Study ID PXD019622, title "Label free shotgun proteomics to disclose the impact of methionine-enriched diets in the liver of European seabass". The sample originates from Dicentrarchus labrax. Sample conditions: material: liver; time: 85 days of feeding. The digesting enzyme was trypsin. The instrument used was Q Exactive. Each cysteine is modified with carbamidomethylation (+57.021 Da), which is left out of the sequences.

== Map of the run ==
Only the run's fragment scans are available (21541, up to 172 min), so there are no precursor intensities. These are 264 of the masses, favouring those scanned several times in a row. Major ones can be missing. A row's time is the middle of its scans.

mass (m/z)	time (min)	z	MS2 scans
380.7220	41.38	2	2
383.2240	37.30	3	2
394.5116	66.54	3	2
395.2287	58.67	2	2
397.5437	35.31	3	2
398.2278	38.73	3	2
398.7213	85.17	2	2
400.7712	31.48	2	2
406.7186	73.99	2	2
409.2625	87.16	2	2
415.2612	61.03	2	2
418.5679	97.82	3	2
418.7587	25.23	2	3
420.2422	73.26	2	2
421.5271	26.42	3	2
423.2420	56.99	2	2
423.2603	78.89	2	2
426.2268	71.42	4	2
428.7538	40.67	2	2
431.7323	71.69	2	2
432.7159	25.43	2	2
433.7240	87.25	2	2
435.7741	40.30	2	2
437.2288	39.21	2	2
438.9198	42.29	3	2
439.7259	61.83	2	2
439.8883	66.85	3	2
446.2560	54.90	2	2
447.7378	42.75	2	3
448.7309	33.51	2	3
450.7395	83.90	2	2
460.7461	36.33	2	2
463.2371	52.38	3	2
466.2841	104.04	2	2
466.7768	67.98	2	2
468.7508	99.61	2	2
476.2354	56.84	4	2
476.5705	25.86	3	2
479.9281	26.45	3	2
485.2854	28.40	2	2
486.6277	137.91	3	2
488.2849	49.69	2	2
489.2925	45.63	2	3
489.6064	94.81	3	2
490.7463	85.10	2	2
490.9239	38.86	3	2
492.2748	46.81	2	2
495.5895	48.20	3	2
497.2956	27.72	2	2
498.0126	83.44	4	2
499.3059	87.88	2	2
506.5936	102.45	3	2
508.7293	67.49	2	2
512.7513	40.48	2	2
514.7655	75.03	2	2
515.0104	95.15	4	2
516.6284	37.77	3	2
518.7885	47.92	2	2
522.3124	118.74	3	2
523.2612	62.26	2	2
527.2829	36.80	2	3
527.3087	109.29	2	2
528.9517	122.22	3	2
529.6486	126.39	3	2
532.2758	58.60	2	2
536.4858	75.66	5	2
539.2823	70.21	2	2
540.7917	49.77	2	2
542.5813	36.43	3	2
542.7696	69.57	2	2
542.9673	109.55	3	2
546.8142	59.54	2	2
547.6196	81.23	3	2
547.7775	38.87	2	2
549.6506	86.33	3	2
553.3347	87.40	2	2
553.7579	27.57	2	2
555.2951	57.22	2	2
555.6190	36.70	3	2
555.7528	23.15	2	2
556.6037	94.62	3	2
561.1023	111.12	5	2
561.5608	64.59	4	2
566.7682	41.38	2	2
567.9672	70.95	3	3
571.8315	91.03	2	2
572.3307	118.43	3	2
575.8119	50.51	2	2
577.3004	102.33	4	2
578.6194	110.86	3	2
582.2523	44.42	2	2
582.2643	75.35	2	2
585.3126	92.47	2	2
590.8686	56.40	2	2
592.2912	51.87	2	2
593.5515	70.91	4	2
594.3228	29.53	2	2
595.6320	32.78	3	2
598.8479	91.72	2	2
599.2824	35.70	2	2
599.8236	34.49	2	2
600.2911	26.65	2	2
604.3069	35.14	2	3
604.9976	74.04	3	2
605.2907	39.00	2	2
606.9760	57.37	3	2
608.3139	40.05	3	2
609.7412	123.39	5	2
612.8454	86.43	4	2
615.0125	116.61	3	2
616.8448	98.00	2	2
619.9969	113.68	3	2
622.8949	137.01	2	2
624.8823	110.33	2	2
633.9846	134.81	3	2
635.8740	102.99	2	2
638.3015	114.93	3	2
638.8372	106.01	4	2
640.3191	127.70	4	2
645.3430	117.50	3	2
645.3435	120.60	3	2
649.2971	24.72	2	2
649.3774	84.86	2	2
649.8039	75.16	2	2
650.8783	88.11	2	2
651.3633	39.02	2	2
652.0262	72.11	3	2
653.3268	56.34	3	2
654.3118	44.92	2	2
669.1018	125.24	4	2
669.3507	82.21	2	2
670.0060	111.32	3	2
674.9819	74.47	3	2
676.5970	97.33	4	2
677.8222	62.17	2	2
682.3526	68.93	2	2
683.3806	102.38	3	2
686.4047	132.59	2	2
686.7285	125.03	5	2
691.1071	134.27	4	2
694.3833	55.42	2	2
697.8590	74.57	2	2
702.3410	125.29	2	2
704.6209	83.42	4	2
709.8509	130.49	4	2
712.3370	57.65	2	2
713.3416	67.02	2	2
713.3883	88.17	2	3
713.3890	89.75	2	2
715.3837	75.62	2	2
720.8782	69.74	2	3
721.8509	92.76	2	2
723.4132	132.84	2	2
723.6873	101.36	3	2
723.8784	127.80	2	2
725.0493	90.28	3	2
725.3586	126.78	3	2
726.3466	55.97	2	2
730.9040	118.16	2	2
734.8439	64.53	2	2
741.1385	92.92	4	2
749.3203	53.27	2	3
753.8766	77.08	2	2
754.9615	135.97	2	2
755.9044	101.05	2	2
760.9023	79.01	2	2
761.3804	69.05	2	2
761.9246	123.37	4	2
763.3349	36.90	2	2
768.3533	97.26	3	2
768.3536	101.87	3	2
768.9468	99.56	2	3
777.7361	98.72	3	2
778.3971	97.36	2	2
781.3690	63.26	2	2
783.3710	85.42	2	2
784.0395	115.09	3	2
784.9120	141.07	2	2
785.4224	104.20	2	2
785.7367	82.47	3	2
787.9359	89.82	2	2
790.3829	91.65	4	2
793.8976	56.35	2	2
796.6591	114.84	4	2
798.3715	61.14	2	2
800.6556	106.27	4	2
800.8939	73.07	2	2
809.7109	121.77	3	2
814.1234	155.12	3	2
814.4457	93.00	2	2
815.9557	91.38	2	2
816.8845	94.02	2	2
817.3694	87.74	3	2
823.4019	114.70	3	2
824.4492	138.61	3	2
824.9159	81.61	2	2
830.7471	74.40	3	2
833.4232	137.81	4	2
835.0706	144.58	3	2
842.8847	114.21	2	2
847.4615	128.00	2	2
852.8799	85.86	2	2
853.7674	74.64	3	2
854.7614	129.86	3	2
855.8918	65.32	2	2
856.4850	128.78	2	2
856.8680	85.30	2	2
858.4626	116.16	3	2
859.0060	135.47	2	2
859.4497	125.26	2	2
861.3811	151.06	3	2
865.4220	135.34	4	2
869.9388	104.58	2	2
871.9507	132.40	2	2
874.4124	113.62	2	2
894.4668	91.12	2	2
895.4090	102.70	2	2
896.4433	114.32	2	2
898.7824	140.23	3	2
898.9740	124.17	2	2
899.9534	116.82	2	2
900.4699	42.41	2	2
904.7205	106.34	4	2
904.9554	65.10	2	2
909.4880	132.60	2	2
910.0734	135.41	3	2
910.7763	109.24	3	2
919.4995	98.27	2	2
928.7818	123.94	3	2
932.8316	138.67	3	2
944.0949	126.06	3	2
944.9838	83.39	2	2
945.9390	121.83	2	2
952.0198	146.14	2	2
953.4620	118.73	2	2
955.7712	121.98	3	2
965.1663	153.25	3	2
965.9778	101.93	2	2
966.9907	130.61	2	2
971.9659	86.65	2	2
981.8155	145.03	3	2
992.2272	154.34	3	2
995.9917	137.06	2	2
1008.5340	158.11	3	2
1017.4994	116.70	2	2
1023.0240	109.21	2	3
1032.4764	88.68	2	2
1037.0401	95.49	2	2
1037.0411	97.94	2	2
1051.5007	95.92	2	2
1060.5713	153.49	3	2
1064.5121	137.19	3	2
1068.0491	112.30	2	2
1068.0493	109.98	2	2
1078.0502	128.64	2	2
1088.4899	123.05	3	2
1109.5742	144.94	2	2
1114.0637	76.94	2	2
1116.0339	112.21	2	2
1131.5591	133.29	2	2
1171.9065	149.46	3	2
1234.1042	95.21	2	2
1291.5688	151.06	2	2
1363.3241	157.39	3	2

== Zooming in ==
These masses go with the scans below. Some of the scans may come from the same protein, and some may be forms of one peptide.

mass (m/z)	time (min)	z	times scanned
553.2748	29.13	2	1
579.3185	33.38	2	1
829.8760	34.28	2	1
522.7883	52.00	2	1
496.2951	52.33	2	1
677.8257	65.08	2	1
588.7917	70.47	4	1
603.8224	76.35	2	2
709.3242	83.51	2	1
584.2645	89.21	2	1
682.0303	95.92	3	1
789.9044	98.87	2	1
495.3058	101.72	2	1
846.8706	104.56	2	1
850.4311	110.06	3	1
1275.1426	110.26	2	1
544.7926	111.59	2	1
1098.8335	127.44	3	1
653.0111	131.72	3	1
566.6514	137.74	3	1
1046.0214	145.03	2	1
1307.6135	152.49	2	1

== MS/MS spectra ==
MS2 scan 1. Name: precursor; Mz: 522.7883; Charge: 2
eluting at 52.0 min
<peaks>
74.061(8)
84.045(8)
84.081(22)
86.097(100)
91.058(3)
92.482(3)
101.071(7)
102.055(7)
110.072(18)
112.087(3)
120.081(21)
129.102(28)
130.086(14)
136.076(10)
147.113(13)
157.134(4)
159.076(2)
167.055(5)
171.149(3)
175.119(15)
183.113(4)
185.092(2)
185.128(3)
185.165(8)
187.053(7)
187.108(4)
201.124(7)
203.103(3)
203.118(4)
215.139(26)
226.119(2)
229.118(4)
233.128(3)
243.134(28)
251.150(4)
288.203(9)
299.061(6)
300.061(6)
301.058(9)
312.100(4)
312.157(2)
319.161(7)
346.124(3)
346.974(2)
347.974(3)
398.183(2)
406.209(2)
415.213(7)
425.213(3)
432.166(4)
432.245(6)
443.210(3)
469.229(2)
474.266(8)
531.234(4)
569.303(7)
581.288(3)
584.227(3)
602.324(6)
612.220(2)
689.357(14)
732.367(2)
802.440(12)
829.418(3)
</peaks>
Marked peaks:
175.119  y1 +R
288.203  y2 +L
474.266  y4 +GE
602.324  y5 +Q
689.357  y6 +S
802.440  y7 +L
243.134  b2 +LE
215.139  a2
84.045  imm. E-18
86.097  imm. L/I
101.071  imm. Q
102.055  imm. E
112.087  imm. R-17
Call: LELSQGELR
P(correct): 99%
Next best: none
Protein: Kinectin 1 (ktn1, A0A8C4E2Z8)

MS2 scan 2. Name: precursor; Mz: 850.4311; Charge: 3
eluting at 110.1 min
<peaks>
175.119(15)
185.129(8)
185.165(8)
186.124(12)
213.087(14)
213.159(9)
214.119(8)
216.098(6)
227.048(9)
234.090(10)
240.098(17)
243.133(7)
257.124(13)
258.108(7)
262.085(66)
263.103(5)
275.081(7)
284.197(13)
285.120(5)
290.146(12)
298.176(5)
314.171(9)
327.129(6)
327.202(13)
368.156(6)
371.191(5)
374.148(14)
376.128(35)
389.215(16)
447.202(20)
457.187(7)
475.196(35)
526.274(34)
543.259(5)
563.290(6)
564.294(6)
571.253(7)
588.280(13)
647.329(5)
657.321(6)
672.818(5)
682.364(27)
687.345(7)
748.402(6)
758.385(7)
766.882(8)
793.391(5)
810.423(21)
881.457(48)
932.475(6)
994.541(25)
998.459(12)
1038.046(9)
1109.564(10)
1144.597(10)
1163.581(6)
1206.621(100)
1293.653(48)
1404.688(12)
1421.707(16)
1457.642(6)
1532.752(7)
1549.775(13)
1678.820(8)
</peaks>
Marked peaks:
175.119  y1 +R
290.146  y2 +D
389.215  y3 +V
526.274  y4 +H
682.364  y6 +GV
810.423  y7 +Q
881.457  y8 +A
994.541  y9 +I
1109.564  y10 +D
1206.621  y11 +P
1293.653  y12 +S
647.329  y12^2
1421.707  y13 +Q
1549.775  y14 +Q
1678.820  y15 +E
1038.046  y19^2
1144.597  y21^2 +NV
262.085  b2 +TC
376.128  b3 +N
475.196  b4 +V
588.280  b5 +L
687.345  b6 +V
758.385  b7 +A
793.391  y7-17
1404.688  y13-17
1532.752  y14-17
766.882  y14-17^2
457.187  b4-18
571.253  b5-17
234.090  a2
447.202  a4
185.129  int AL
185.165  int VL-28
186.124  int NV-28
213.087  int PD
213.159  int VL
214.119  int NV
216.098  int QS
240.098  int EQ-18
243.133  int LE
257.124  int QQ
258.108  int EQ
275.081  int CN
284.197  int LVA
314.171  int ALE
327.202  int NVL
371.191  int LEQ
374.148  int CNV
Call: TCNVLVALEQQSPDIAQGVHVDR
P(correct): 99%
Next best: none
Protein: S-adenosylmethionine synthase (mat1a, A0A8C4D990)

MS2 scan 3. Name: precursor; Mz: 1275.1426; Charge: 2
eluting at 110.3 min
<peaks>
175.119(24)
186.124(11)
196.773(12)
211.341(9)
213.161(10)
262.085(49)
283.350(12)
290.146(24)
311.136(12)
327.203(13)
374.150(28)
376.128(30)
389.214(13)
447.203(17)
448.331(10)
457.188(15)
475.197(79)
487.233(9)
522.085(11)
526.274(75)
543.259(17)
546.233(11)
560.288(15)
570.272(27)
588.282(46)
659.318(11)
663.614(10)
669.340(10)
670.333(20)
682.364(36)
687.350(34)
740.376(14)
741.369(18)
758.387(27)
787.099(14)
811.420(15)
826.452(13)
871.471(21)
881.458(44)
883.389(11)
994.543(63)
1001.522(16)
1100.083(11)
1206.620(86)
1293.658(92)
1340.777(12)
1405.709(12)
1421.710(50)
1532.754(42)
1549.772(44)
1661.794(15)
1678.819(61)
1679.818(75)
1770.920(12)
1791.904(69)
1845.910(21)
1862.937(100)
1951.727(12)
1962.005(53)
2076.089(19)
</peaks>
The same neutral mass as scan 2, in a different charge state and at about the same time. Recurring here: that scan's y6, y8, y9, y11, y12, y13, y14 and y15.
Marked peaks:
175.119  y1 +R
290.146  y2 +D
389.214  y3 +V
526.274  y4 +H
682.364  y6 +GV
881.458  y8 +AQ
994.543  y9 +I
1206.620  y11 +PD
1293.658  y12 +S
1421.710  y13 +Q
1549.772  y14 +Q
1678.819  y15 +E
1791.904  y16 +L
1862.937  y17 +A
1962.005  y18 +V
262.085  b2 +TC
376.128  b3 +N
475.197  b4 +V
588.282  b5 +L
687.350  b6 +V
758.387  b7 +A
871.471  b8 +L
1532.754  y14-17
1661.794  y15-17
1845.910  y17-17
457.188  b4-18
570.272  b5-18
669.340  b6-18
740.376  b7-18
447.203  a4
560.288  a5
213.161  int VL
327.203  int NVL
374.150  int CNV
487.233  int CNVL
1679.818  y15+i
Call: TCNVLVALEQQSPDIAQGVHVDR
P(correct): 99%
Next best: none
Protein: S-adenosylmethionine synthase (mat1a, A0A8C4D990)

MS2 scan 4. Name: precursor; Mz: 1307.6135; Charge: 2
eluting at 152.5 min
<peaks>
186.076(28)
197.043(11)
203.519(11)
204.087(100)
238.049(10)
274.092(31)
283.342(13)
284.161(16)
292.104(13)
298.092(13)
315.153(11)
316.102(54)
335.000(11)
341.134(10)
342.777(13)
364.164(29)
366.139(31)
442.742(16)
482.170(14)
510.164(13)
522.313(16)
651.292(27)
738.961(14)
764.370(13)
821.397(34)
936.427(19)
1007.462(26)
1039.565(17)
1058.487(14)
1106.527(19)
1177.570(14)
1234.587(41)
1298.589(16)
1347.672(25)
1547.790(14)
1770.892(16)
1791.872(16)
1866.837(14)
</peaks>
Marked peaks:
364.164  y3 +CGK
651.292  y5 +TW
764.370  y6 +L
821.397  y7 +G
936.427  y8 +D
1007.462  y9 +A
1106.527  y10 +V
1177.570  y11 +A
1234.587  y12 +G
1347.672  y13 +L
1547.790  y15 +TV
1791.872  y17 +ED
510.164  b4
482.170  a4
Call: SDCFVTLEDTVLGAVADGLTWCGK
P(correct): 99%
Next best: none
Protein: ADP-ribosyl cyclase/cyclic ADP-ribose hydrolase (LOC127369633, A0A8P4GLJ4)

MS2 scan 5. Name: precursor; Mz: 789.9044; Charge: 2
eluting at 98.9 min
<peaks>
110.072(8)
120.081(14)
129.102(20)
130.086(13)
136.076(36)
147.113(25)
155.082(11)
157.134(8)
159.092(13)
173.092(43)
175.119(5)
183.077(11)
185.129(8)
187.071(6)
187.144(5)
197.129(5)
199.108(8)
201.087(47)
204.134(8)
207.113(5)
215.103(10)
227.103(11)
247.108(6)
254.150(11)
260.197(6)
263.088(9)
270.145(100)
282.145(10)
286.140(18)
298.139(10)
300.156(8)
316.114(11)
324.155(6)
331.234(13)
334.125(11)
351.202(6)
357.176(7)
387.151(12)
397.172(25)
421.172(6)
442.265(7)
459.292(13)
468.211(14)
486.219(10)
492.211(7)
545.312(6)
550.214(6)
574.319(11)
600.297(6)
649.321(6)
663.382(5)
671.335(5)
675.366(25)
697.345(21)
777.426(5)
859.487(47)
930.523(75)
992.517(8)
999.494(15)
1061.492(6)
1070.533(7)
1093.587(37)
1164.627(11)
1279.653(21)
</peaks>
Marked peaks:
147.113  y1 +K
260.197  y2 +L
331.234  y3 +A
459.292  y4 +Q
574.319  y5 +D
675.366  y6 +T
859.487  y8 +AL
930.523  y9 +A
1093.587  y10 +Y
1164.627  y11 +A
1279.653  y12 +D
201.087  b2 +EA
300.156  b3 +V
486.219  b5 +DA
129.102  y1-18
130.086  y1-17
442.265  y4-17
183.077  b2-18
282.145  b3-18
397.172  b4-18
468.211  b5-18
173.092  a2
157.134  int AL-28
185.129  int AL
187.071  int DA
215.103  int VD
286.140  int AVD
357.176  int AVDA
421.172  int DAYA
136.076  imm. Y
Call: EAVDAYAALTDQALK
P(correct): 99%
Next best: none
Protein: Choline/carnitine acyltransferase domain-containing protein (cratb, A0A8C4E9F1)

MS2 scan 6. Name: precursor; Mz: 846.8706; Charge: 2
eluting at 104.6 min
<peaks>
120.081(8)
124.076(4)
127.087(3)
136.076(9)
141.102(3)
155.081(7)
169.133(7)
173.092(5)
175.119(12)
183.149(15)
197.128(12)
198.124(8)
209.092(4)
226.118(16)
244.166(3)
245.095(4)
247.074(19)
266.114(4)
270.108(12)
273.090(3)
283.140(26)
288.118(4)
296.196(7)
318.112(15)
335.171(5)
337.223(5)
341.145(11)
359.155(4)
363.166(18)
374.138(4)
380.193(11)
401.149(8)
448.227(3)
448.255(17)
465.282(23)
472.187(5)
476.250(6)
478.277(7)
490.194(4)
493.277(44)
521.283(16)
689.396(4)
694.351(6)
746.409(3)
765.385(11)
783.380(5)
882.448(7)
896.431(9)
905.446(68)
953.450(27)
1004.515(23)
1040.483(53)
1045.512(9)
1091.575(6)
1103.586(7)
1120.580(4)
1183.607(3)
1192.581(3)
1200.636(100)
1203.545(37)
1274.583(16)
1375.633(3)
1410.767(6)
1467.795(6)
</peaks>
Marked peaks:
175.119  y1 +R
478.277  y4 +FGV
694.351  y6 +SE
765.385  y7 +A
896.431  y8 +M
953.450  y9 +G
1040.483  y10 +S
1203.545  y11 +Y
1274.583  y12 +A
1375.633  y13 +T
247.074  b2 +MD
318.112  b3 +A
490.194  b5 +TA
401.149  b4-18
472.187  b5-18
270.108  int DAT-18
288.118  int DAT
359.155  int DATA
120.081  imm. F
136.076  imm. Y
Call: MDATAYSGMASEFGVR
P(correct): 99%
Next best: none
Protein: protein disulfide-isomerase (LOC127369372, A0A8C4HFY3)
Looks chimeric with: QDEEFYVCIYATR (2+), giving y6 783.380, y7 882.448, y8 1045.512, y9 1192.581

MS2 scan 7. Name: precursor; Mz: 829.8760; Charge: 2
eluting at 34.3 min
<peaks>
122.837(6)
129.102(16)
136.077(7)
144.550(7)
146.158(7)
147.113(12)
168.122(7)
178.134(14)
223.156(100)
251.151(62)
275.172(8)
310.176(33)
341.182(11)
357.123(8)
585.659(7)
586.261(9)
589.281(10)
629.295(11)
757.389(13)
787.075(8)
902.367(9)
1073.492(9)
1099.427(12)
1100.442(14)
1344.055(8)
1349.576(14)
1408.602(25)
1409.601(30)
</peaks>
Marked peaks:
147.113  y1 +K
310.176  y2 +Y
629.295  y5 +GFD
757.389  y6 +K
1073.492  y9 +NSD
1408.602  y12 +GYD
251.151  b2 +HI
586.261  b5 +GYD
902.367  b8 +NSD
1349.576  b12
129.102  y1-18
223.156  a2
136.077  imm. Y
1409.601  y12+i
Call: HIGYDNSDKGFDYK
P(correct): 90%
Next best: none
Protein: S-adenosylmethionine synthase (mat1a, A0A8C4D990)

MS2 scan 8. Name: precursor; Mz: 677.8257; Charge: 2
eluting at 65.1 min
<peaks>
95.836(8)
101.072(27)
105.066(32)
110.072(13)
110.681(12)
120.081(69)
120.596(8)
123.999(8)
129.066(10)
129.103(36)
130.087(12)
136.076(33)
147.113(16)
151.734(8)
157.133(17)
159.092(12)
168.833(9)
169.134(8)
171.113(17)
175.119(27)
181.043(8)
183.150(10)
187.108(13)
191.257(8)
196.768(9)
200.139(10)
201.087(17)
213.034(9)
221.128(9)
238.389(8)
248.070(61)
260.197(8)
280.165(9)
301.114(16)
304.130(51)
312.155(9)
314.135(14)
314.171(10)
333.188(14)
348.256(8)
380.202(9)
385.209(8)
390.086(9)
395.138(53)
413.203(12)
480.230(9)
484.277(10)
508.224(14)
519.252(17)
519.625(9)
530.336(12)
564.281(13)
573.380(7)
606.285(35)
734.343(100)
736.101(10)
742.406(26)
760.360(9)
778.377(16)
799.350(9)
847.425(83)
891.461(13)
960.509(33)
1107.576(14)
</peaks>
Marked peaks:
175.119  y1 +R
333.188  y3 +TG
519.252  y5 +GE
606.285  y6 +S
734.343  y8 +GA
847.425  y9 +L
960.509  y10 +I
1107.576  y11 +F
248.070  b2 +SC
395.138  b3 +F
508.224  b4 +I
480.230  a4
101.072  int GA-28
129.066  int GA
171.113  int LG
120.081  imm. F
Call: SCFILGASGETGR
P(correct): 99%
Next best: none
Protein: Protein HTATIP2 (htatip2, A0A8C4GSH2)

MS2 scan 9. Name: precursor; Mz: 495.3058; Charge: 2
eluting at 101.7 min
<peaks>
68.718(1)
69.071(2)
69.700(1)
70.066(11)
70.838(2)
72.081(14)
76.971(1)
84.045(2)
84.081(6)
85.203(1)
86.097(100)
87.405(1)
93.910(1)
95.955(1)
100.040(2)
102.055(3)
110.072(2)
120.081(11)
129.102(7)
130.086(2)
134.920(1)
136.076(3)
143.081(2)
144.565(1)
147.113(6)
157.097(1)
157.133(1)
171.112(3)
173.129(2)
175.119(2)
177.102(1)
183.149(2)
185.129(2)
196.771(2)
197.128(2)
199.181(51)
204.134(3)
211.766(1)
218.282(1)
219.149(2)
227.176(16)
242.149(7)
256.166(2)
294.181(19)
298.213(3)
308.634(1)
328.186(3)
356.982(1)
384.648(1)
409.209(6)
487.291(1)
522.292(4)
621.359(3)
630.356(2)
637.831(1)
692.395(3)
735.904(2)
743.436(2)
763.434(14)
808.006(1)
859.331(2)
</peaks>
Marked peaks:
147.113  y1 +K
294.181  y2 +F
409.209  y3 +D
522.292  y4 +L
621.359  y5 +V
692.395  y6 +A
763.434  y7 +A
227.176  b2 +LI
298.213  b3 +A
129.102  y1-18
130.086  y1-17
199.181  a2
143.081  int AA
157.133  int IA-28
171.112  int AV
185.129  int IA
242.149  int AAV
256.166  int IAA
328.186  int VLD
72.081  imm. V
84.081  imm. K-17
86.097  imm. L/I
120.081  imm. F
Call: LIAAVLDFK
P(correct): 99%
Next best: none
Protein: Choline/carnitine acyltransferase domain-containing protein (cratb, A0A8C4E9F1)

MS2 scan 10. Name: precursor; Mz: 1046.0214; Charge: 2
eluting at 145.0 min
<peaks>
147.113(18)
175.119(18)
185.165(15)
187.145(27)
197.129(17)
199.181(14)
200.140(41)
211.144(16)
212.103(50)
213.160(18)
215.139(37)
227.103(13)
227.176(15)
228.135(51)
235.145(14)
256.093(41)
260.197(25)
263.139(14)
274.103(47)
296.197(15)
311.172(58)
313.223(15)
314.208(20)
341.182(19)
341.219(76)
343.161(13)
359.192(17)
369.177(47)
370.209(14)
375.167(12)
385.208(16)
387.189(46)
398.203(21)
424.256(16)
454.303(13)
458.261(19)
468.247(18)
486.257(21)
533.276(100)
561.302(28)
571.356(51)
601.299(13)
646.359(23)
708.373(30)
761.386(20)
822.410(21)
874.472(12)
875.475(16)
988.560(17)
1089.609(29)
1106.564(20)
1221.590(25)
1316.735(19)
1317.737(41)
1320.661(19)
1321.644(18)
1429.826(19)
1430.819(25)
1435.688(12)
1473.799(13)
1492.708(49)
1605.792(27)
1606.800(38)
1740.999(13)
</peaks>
Marked peaks:
147.113  y1 +K
260.197  y2 +L
561.302  y4 +WD
708.373  y5 +F
822.410  y6 +N
1106.564  y9 +GNL
1221.590  y10 +D
1320.661  y11 +V
1435.688  y12 +D
1492.708  y13 +G
1605.792  y14 +L
274.103  b3 +GDT
387.189  b4 +L
486.257  b5 +V
256.093  b3-18
369.177  b4-18
468.247  b5-18
359.192  a4
458.261  a5
296.197  int TLV-18
314.208  int TLV
385.208  int VLGD
1606.800  y14+i
Call: GDTLVLGDVDGNLNFWDLK
P(correct): 99%
Next best: none
Protein: WD repeat-containing protein 11 (wdr11, A0A8C4FGV2)

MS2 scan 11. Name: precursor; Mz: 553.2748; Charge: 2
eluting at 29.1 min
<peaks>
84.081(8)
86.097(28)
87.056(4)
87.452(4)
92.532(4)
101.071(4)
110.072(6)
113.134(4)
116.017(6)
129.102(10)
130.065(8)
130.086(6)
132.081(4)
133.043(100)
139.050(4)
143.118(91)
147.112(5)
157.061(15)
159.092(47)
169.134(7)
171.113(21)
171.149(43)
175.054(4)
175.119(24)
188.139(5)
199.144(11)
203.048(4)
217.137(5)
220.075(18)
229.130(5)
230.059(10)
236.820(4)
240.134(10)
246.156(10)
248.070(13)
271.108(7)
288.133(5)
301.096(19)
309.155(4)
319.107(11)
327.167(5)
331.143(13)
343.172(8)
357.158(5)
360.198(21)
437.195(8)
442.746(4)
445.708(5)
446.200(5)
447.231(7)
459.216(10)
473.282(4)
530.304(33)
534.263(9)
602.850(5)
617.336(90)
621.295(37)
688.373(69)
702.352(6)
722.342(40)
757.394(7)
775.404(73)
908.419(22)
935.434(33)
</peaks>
Marked peaks:
175.119  y1 +R
246.156  y2 +A
360.198  y3 +N
473.282  y4 +L
530.304  y5 +G
617.336  y6 +S
688.373  y7 +A
775.404  y8 +S
935.434  y9 +C
171.113  b2 +GI
331.143  b3 +C
229.130  y2-17
343.172  y3-17
757.394  y8-18
459.216  y9-18^2
143.118  a2
220.075  int CS-28
230.059  int CS-18
248.070  int CS
301.096  int CSA-18
319.107  int CSA
86.097  imm. L/I
87.056  imm. N
133.043  imm. C(cam)
Call: GICSASGLNAR
P(correct): 99%
Next best: none
Protein: Cystatin fetuin-A-type domain-containing protein (A0A8C4HJ01)

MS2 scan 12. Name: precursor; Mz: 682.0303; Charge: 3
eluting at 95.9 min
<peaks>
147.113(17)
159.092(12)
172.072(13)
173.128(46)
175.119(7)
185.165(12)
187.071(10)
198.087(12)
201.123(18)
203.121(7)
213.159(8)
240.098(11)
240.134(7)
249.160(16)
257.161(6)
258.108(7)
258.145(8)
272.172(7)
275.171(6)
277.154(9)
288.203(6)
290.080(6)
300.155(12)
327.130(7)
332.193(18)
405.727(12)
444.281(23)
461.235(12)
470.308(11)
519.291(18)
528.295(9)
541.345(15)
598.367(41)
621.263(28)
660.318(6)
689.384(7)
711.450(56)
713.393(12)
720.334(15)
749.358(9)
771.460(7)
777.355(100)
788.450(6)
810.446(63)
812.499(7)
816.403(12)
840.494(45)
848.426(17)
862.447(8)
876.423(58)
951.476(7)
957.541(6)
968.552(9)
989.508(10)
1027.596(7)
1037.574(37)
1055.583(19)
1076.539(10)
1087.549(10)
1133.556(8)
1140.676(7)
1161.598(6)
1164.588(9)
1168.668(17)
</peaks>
Marked peaks:
147.113  y1 +K
275.171  y2 +Q
332.193  y3 +G
461.235  y4 +E
621.263  y5 +C
720.334  y6 +V
777.355  y7 +G
876.423  y8 +V
989.508  y9 +L
1076.539  y10 +S
470.308  b4
541.345  b5 +A
598.367  b6 +G
711.450  b7 +L
840.494  b8 +E
968.552  b9 +Q
1055.583  b10 +S
528.295  b10^2
1168.668  b11 +L
257.161  y2-18
258.145  y2-17
1037.574  b10-18
519.291  b10-18^2
812.499  a8
1140.676  a11
173.128  int TV-28
185.165  int VI-28
187.071  int EG
201.123  int TV
213.159  int VI
240.098  int EQ-18
258.108  int EQ
290.080  int CE
300.155  int GLE
Call: RTVIAGLEQSLVGVCEGQK
P(correct): 99%
Next best: none
Protein: peptidylprolyl isomerase (fkbp11, A0A8P4GKI8)

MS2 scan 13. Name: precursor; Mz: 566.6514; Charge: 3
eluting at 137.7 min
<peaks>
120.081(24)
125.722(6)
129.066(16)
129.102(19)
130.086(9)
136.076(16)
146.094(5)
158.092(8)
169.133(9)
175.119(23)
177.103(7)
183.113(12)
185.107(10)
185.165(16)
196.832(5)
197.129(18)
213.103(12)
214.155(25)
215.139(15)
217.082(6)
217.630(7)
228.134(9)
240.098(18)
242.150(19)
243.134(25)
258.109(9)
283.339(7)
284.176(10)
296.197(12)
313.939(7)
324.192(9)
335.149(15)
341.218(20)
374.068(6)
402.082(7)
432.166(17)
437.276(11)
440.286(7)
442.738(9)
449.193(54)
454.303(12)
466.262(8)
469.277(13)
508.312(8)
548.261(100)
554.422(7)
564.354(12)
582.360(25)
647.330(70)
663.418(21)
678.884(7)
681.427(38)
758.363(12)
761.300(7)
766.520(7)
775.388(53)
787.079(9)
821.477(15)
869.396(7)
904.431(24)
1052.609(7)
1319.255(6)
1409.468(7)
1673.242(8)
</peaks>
Marked peaks:
175.119  y1 +R
335.149  y2 +C
449.193  y3 +N
548.261  y4 +V
647.330  y5 +V
775.388  y6 +Q
904.431  y7 +E
242.150  b2 +QI
341.218  b3 +V
454.303  b4 +L
582.360  b6 +AG
681.427  b7 +V
158.092  y1-17
432.166  y3-17
758.363  y6-17
324.192  b3-17
437.276  b4-17
508.312  b5-17
564.354  b6-18
663.418  b7-18
214.155  a2
129.066  int AG
215.139  int LE-28
228.134  int QV
240.098  int EQ-18
243.134  int LE
258.109  int EQ
Call: QIVLAGVLEQVVNCR
P(correct): 99%
Next best: none
Protein: Vacuolar protein sorting-associated protein 35 (vps35, A0A8P4KKY5)

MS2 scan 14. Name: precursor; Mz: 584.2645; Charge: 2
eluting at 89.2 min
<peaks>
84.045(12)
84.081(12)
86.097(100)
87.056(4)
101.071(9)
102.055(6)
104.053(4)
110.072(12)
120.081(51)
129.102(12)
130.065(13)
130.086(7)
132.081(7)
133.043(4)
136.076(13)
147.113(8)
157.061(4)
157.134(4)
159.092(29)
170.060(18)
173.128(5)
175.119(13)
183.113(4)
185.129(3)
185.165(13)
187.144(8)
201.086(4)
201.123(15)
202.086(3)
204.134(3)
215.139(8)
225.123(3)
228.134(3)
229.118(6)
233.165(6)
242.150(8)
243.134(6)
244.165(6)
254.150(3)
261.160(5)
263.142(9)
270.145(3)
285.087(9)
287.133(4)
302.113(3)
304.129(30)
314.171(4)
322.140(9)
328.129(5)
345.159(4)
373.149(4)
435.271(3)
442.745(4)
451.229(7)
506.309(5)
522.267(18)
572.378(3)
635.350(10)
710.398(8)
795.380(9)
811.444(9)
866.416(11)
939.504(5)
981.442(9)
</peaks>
Marked peaks:
175.119  y1 +R
451.229  y3 +FE
522.267  y4 +A
635.350  y5 +L
795.380  y6 +C
866.416  y7 +A
981.442  y8 +D
302.113  b2 +WD
373.149  b3 +A
287.133  y2-17
345.159  a3
157.134  int LA-28
185.129  int LA
84.045  imm. E-18
86.097  imm. L/I
102.055  imm. E
120.081  imm. F
133.043  imm. C(cam)
159.092  imm. W
Call: WDACLAFER
P(correct): 99%
Next best: none
Protein: Sec1 family domain containing 2 (scfd2, A0A8C4NK80)

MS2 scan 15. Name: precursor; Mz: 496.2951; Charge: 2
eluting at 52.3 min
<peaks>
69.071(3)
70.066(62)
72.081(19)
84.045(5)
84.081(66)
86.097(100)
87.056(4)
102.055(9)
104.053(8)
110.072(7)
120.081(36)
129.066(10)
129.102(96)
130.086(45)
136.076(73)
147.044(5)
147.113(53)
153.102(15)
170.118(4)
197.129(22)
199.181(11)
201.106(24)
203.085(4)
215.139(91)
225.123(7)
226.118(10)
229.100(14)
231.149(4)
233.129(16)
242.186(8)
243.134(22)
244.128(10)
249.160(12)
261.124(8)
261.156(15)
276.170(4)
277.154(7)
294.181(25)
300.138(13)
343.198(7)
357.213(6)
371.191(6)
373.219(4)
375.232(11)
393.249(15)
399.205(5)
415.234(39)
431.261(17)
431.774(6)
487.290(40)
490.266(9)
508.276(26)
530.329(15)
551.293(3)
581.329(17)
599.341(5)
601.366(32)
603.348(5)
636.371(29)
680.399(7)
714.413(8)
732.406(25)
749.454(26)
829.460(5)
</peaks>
Marked peaks:
147.113  y1 +K
294.181  y2 +F
393.249  y3 +V
508.276  y4 +D
636.371  y5 +K
749.454  y6 +I
375.232  y6^2
431.774  y7^2 +I
243.134  b2 +EI
599.341  b5 +IKD
129.102  y1-18
130.086  y1-17
276.170  y2-18
277.154  y2-17
490.266  y4-18
225.123  b2-18
581.329  b5-18
680.399  b6-18
102.055  a1
215.139  a2
487.290  precursor-18^2
242.186  int IK
244.128  int KD
343.198  int KDV
357.213  int IKD
72.081  imm. V
84.045  imm. E-18
84.081  imm. K-17
86.097  imm. L/I
120.081  imm. F
Call: EIIKDVFK
P(correct): 99%
Next best: none
Protein: 5-formyltetrahydrofolate cyclo-ligase (mthfs, A0A8P4KKE0)

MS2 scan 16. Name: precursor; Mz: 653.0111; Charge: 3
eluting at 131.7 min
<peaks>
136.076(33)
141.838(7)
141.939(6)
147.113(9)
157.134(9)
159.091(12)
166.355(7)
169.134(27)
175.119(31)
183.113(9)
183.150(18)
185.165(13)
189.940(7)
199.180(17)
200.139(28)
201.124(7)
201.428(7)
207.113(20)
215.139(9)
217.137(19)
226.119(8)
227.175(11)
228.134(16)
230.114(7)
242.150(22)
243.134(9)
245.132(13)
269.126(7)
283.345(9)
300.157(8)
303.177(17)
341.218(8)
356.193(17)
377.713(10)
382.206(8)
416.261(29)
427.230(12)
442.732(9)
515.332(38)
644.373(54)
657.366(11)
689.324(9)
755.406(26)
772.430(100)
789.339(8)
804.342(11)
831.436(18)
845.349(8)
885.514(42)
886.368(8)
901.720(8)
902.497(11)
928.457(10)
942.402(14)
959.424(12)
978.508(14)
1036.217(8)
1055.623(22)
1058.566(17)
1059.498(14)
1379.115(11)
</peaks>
Marked peaks:
175.119  y1 +R
303.177  y2 +Q
416.261  y3 +L
515.332  y4 +V
644.373  y5 +E
772.430  y6 +Q
885.514  y7 +I
1055.623  y9 +GL
228.134  b2 +NL
356.193  b3 +Q
427.230  b4 +A
959.424  b9
755.406  y6-17
377.713  y6-18^2
942.402  b9-17
200.139  a2
199.180  int LI-28
227.175  int LI
242.150  int LQ
341.218  int VLQ
Call: NLQACTDVGLIQEVLQR
P(correct): 99%
Next best: none
Protein: Neurobeachin (lrba, A0A8C4I0S3)

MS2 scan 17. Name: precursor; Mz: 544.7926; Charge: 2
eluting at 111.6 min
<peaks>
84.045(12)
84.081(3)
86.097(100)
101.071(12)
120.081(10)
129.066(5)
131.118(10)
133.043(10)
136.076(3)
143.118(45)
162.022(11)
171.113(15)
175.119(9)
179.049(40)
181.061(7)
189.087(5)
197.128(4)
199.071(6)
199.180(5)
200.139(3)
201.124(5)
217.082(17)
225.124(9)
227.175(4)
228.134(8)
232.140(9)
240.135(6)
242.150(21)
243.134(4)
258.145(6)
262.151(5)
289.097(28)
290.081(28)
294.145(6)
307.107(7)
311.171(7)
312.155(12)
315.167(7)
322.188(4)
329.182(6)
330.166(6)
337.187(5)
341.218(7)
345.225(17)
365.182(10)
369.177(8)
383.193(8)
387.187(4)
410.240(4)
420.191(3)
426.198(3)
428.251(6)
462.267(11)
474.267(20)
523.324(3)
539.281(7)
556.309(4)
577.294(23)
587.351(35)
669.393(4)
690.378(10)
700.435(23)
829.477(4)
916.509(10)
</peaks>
Marked peaks:
179.049  y1 +C
307.107  y2 +Q
420.191  y3 +L
242.150  b2 +LQ
329.182  b3 +S
556.309  b5 +LN
669.393  b6 +L
289.097  y2-18
290.081  y2-17
225.124  b2-17
311.171  b3-18
312.155  b3-17
539.281  b5-17
315.167  int SLN
341.218  int LNL
428.251  int SLNL
84.045  imm. Q-17
86.097  imm. L/I
101.071  imm. Q
133.043  imm. C(cam)
Call: LQSLNLLQC
P(correct): 95%
Next best: none
Protein: NADH-ubiquinone oxidoreductase chain 4L (ND4L, A0A0A7BXB3)
Looks chimeric with: GLSELLEIGR (2+), giving b2 171.113, y1 175.119, y2 232.140, b3 258.145, y3 345.225, b4 387.187, y4 474.267, y5 587.351, y6 700.435, y7 829.477, y8 916.509

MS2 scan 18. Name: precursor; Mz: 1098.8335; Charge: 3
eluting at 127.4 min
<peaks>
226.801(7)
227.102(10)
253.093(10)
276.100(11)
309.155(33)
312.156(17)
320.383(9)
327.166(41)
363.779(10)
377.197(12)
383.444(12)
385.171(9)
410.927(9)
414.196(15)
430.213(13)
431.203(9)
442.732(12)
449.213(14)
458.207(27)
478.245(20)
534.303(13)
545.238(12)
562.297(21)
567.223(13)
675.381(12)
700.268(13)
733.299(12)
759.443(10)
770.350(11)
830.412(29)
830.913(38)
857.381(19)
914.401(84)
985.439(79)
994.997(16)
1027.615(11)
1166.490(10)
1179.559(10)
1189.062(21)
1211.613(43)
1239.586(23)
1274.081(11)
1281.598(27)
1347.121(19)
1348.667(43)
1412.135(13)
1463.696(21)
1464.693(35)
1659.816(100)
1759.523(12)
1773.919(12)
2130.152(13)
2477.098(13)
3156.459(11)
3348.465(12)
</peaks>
Marked peaks:
377.197  y3 +AMR
478.245  y4 +T
770.350  y6 +YE
857.381  y7 +S
914.401  y8 +G
985.439  y9 +A
1211.613  y11 +IL
1348.667  y12 +H
1463.696  y13 +D
1659.816  y15 +PV
830.412  y15^2
1281.598  y22^2
1347.121  y23^2 +M
276.100  b3 +GMS
733.299  b7
1179.559  y21-18^2
253.093  int DH
309.155  int PTQ-18
312.156  int PVD
327.166  int PTQ
414.196  int SPTQ
449.213  int PVDH
458.207  int PTQM
562.297  int PVDHI
675.381  int PVDHIL
830.913  y15^2+i
1464.693  y13+i
Call: GMSPTQMWCNNSQLPVDHILAGSYETAMR
P(correct): 90%
Next best: none
Protein: Coatomer subunit alpha (copa, A0A8C4DT67)

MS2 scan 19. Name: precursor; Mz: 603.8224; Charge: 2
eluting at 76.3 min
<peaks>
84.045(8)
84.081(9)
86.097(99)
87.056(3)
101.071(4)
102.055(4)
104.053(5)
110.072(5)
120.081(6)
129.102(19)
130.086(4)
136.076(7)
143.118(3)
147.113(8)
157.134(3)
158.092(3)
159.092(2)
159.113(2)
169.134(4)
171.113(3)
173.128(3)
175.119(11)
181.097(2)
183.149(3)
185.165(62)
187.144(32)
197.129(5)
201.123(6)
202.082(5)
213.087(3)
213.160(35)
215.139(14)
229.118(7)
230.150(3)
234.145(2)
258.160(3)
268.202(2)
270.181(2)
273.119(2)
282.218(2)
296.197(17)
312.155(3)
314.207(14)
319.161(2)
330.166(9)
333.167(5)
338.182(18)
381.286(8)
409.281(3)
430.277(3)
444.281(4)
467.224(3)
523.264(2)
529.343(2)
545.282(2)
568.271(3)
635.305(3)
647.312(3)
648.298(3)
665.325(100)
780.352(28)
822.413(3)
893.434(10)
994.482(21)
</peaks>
Marked peaks:
175.119  y1 +R
338.182  y2 +Y
467.224  y3 +E
568.271  y4 +T
665.325  y5 +P
333.167  y5^2
780.352  y6 +D
893.434  y7 +I
994.482  y8 +T
213.160  b2 +VL
314.207  b3 +T
158.092  y1-17
647.312  y5-18
648.298  y5-17
545.282  y9-18^2
296.197  b3-18
409.281  b4-18
185.165  a2
187.144  int LT-28
197.129  int LT-18
201.123  int ID-28
213.087  int DP
215.139  int LT
229.118  int ID
312.155  int TID-18
330.166  int TID
84.045  imm. E-18
86.097  imm. L/I
102.055  imm. E
136.076  imm. Y
Call: VLTIDPTEYR
P(correct): 99%
Next best: none
Protein: Coatomer subunit alpha (copa, A0A8C4DT67)

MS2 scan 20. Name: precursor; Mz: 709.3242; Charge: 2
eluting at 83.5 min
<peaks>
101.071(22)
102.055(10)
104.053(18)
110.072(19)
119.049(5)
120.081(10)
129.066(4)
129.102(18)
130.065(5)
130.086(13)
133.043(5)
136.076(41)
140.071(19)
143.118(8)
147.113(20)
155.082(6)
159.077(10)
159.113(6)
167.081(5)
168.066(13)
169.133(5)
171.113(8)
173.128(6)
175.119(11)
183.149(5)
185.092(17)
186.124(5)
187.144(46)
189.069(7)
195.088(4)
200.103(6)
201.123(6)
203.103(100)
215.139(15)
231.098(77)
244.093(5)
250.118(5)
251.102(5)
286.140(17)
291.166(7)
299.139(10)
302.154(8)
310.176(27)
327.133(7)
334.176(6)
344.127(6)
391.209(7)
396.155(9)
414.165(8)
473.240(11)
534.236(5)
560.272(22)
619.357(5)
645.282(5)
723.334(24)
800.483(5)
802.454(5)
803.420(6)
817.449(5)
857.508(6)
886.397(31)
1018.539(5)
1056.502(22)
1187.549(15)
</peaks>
Marked peaks:
147.113  y1 +K
310.176  y2 +Y
473.240  y3 +Y
560.272  y4 +S
723.334  y5 +Y
886.397  y6 +Y
1056.502  y8 +GL
1187.549  y9 +M
231.098  b2 +TE
129.102  y1-18
130.086  y1-17
344.127  b3-18
203.103  a2
143.118  int GL-28
171.113  int GL
189.069  int MG
251.102  int YS
299.139  int YY-28
302.154  int MGL
327.133  int YY
334.176  int GLY
396.155  int YYS-18
414.165  int YYS
102.055  imm. E
104.053  imm. M
136.076  imm. Y
Call: TEMGLYYSYYK
P(correct): 99%
Next best: none
Protein: Dpy-19-like 1, like (H. sapiens) (dpy19l1l, A0A8P4G7L2)

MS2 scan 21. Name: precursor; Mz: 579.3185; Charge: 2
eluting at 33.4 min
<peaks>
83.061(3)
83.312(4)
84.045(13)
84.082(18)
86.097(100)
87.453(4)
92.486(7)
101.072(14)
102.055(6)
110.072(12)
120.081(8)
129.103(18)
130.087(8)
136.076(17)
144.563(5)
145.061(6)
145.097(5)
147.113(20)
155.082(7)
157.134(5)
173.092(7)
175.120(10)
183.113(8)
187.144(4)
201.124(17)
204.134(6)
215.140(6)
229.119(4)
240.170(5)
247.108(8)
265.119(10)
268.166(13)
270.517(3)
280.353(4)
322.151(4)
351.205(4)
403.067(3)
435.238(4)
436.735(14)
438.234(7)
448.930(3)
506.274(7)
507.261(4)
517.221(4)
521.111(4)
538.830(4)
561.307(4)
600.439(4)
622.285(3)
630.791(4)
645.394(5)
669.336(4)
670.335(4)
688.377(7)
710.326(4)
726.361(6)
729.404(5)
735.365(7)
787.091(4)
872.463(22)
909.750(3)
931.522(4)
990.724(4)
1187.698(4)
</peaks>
Marked peaks:
147.113  y1 +K
204.134  y2 +G
438.234  y4 +AY
688.377  y6 +HL
872.463  y8 +PS
436.735  y8^2
173.092  b2 +AT
129.103  y1-18
130.087  y1-17
155.082  b2-18
268.166  b3-18
145.097  a2
187.144  int TI-28
215.140  int TI
322.151  int PSH
435.238  int IPSH
506.274  int PSHLA
669.336  int PSHLAY
84.082  imm. K-17
86.097  imm. L/I
110.072  imm. H
136.076  imm. Y
Call: ATIPSHLAYGK
P(correct): 99%
Next best: none
Protein: peptidylprolyl isomerase (fkbp11, A0A8P4GKI8)

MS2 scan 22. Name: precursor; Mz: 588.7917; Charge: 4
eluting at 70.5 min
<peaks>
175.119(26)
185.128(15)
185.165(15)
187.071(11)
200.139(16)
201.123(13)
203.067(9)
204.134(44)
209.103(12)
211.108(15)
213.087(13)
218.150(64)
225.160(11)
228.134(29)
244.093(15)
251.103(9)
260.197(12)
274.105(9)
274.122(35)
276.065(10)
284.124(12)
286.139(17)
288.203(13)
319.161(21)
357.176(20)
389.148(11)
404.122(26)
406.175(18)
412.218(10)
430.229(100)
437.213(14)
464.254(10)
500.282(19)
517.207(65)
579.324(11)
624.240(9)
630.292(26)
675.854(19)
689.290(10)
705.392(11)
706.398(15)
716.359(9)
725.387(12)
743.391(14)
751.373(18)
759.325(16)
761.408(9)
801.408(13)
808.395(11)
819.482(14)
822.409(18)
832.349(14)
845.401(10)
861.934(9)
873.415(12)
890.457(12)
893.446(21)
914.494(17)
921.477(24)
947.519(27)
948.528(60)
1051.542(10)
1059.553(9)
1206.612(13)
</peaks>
Marked peaks:
218.150  y2 +AK
430.229  y4 +PD
801.408  y7 +KQD
914.494  y8 +L
1051.542  y9 +H
675.854  y12^2 +LDA
725.387  y13^2 +V
861.934  y16^2 +SDA
274.122  b2 +IC
389.148  b3 +D
517.207  b4 +Q
630.292  b5 +I
832.349  b7 +SD
200.139  y2-18
201.123  y2-17
412.218  y4-18
274.105  int SDA
284.124  int PDA
286.139  int DAV
357.176  int DQI
404.122  int CDQ
437.213  int LDAH
Call: ICDQISDAVLDAHLKQDPDAK
P(correct): 99%
Next best: none
Protein: S-adenosylmethionine synthase (mat1a, A0A8C4D990)

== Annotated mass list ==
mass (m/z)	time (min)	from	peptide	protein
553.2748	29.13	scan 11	GICSASGLNAR	Cystatin fetuin-A-type domain-containing protein (A0A8C4HJ01)
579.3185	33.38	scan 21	ATIPSHLAYGK	fkbp11
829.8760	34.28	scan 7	HIGYDNSDKGFDYK	mat1a
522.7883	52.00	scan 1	LELSQGELR	ktn1
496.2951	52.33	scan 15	EIIKDVFK	mthfs
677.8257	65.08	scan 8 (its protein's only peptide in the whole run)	SCFILGASGETGR	htatip2 (rests on one peptide)
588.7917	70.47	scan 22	ICDQISDAVLDAHLKQDPDAK	mat1a
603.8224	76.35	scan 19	VLTIDPTEYR	copa
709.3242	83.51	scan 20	TEMGLYYSYYK	dpy19l1l
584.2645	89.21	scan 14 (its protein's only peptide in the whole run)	WDACLAFER	scfd2 (rests on one peptide)
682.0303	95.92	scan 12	RTVIAGLEQSLVGVCEGQK	fkbp11
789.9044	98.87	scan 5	EAVDAYAALTDQALK	cratb
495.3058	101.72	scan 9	LIAAVLDFK	cratb
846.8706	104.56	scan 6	MDATAYSGMASEFGVR	protein disulfide-isomerase (A0A8C4HFY3)
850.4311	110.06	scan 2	TCNVLVALEQQSPDIAQGVHVDR	mat1a
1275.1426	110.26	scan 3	TCNVLVALEQQSPDIAQGVHVDR	mat1a
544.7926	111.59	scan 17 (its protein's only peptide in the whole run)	LQSLNLLQC	ND4L (rests on one peptide)
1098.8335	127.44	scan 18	GMSPTQMWCNNSQLPVDHILAGSYETAMR	copa
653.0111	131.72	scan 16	NLQACTDVGLIQEVLQR	lrba
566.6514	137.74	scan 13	QIVLAGVLEQVVNCR	vps35
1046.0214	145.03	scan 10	GDTLVLGDVDGNLNFWDLK	wdr11
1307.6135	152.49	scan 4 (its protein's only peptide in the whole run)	SDCFVTLEDTVLGAVADGLTWCGK	ADP-ribosyl cyclase/cyclic ADP-ribose hydrolase (A0A8P4GLJ4) (rests on one peptide)

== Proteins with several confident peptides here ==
- Scans 2, 3, 7 and 22: 3 peptides of S-adenosylmethionine synthase (mat1a, A0A8C4D990). These scans cover residues 25-45 and 81-117 of its 387 residues.
- Scans 5 and 9: 2 peptides of Choline/carnitine acyltransferase domain-containing protein (cratb, A0A8C4E9F1). These scans cover residues 167-175 and 520-534 of its 648 residues.
- Scans 12 and 21: 2 peptides of peptidylprolyl isomerase (fkbp11, A0A8P4GKI8). These scans cover residues 88-106 and 109-119 of its 196 residues.
- Scans 18 and 19: 2 peptides of Coatomer subunit alpha (copa, A0A8C4DT67). These scans cover residues 589-598 and 911-939 of its 1222 residues.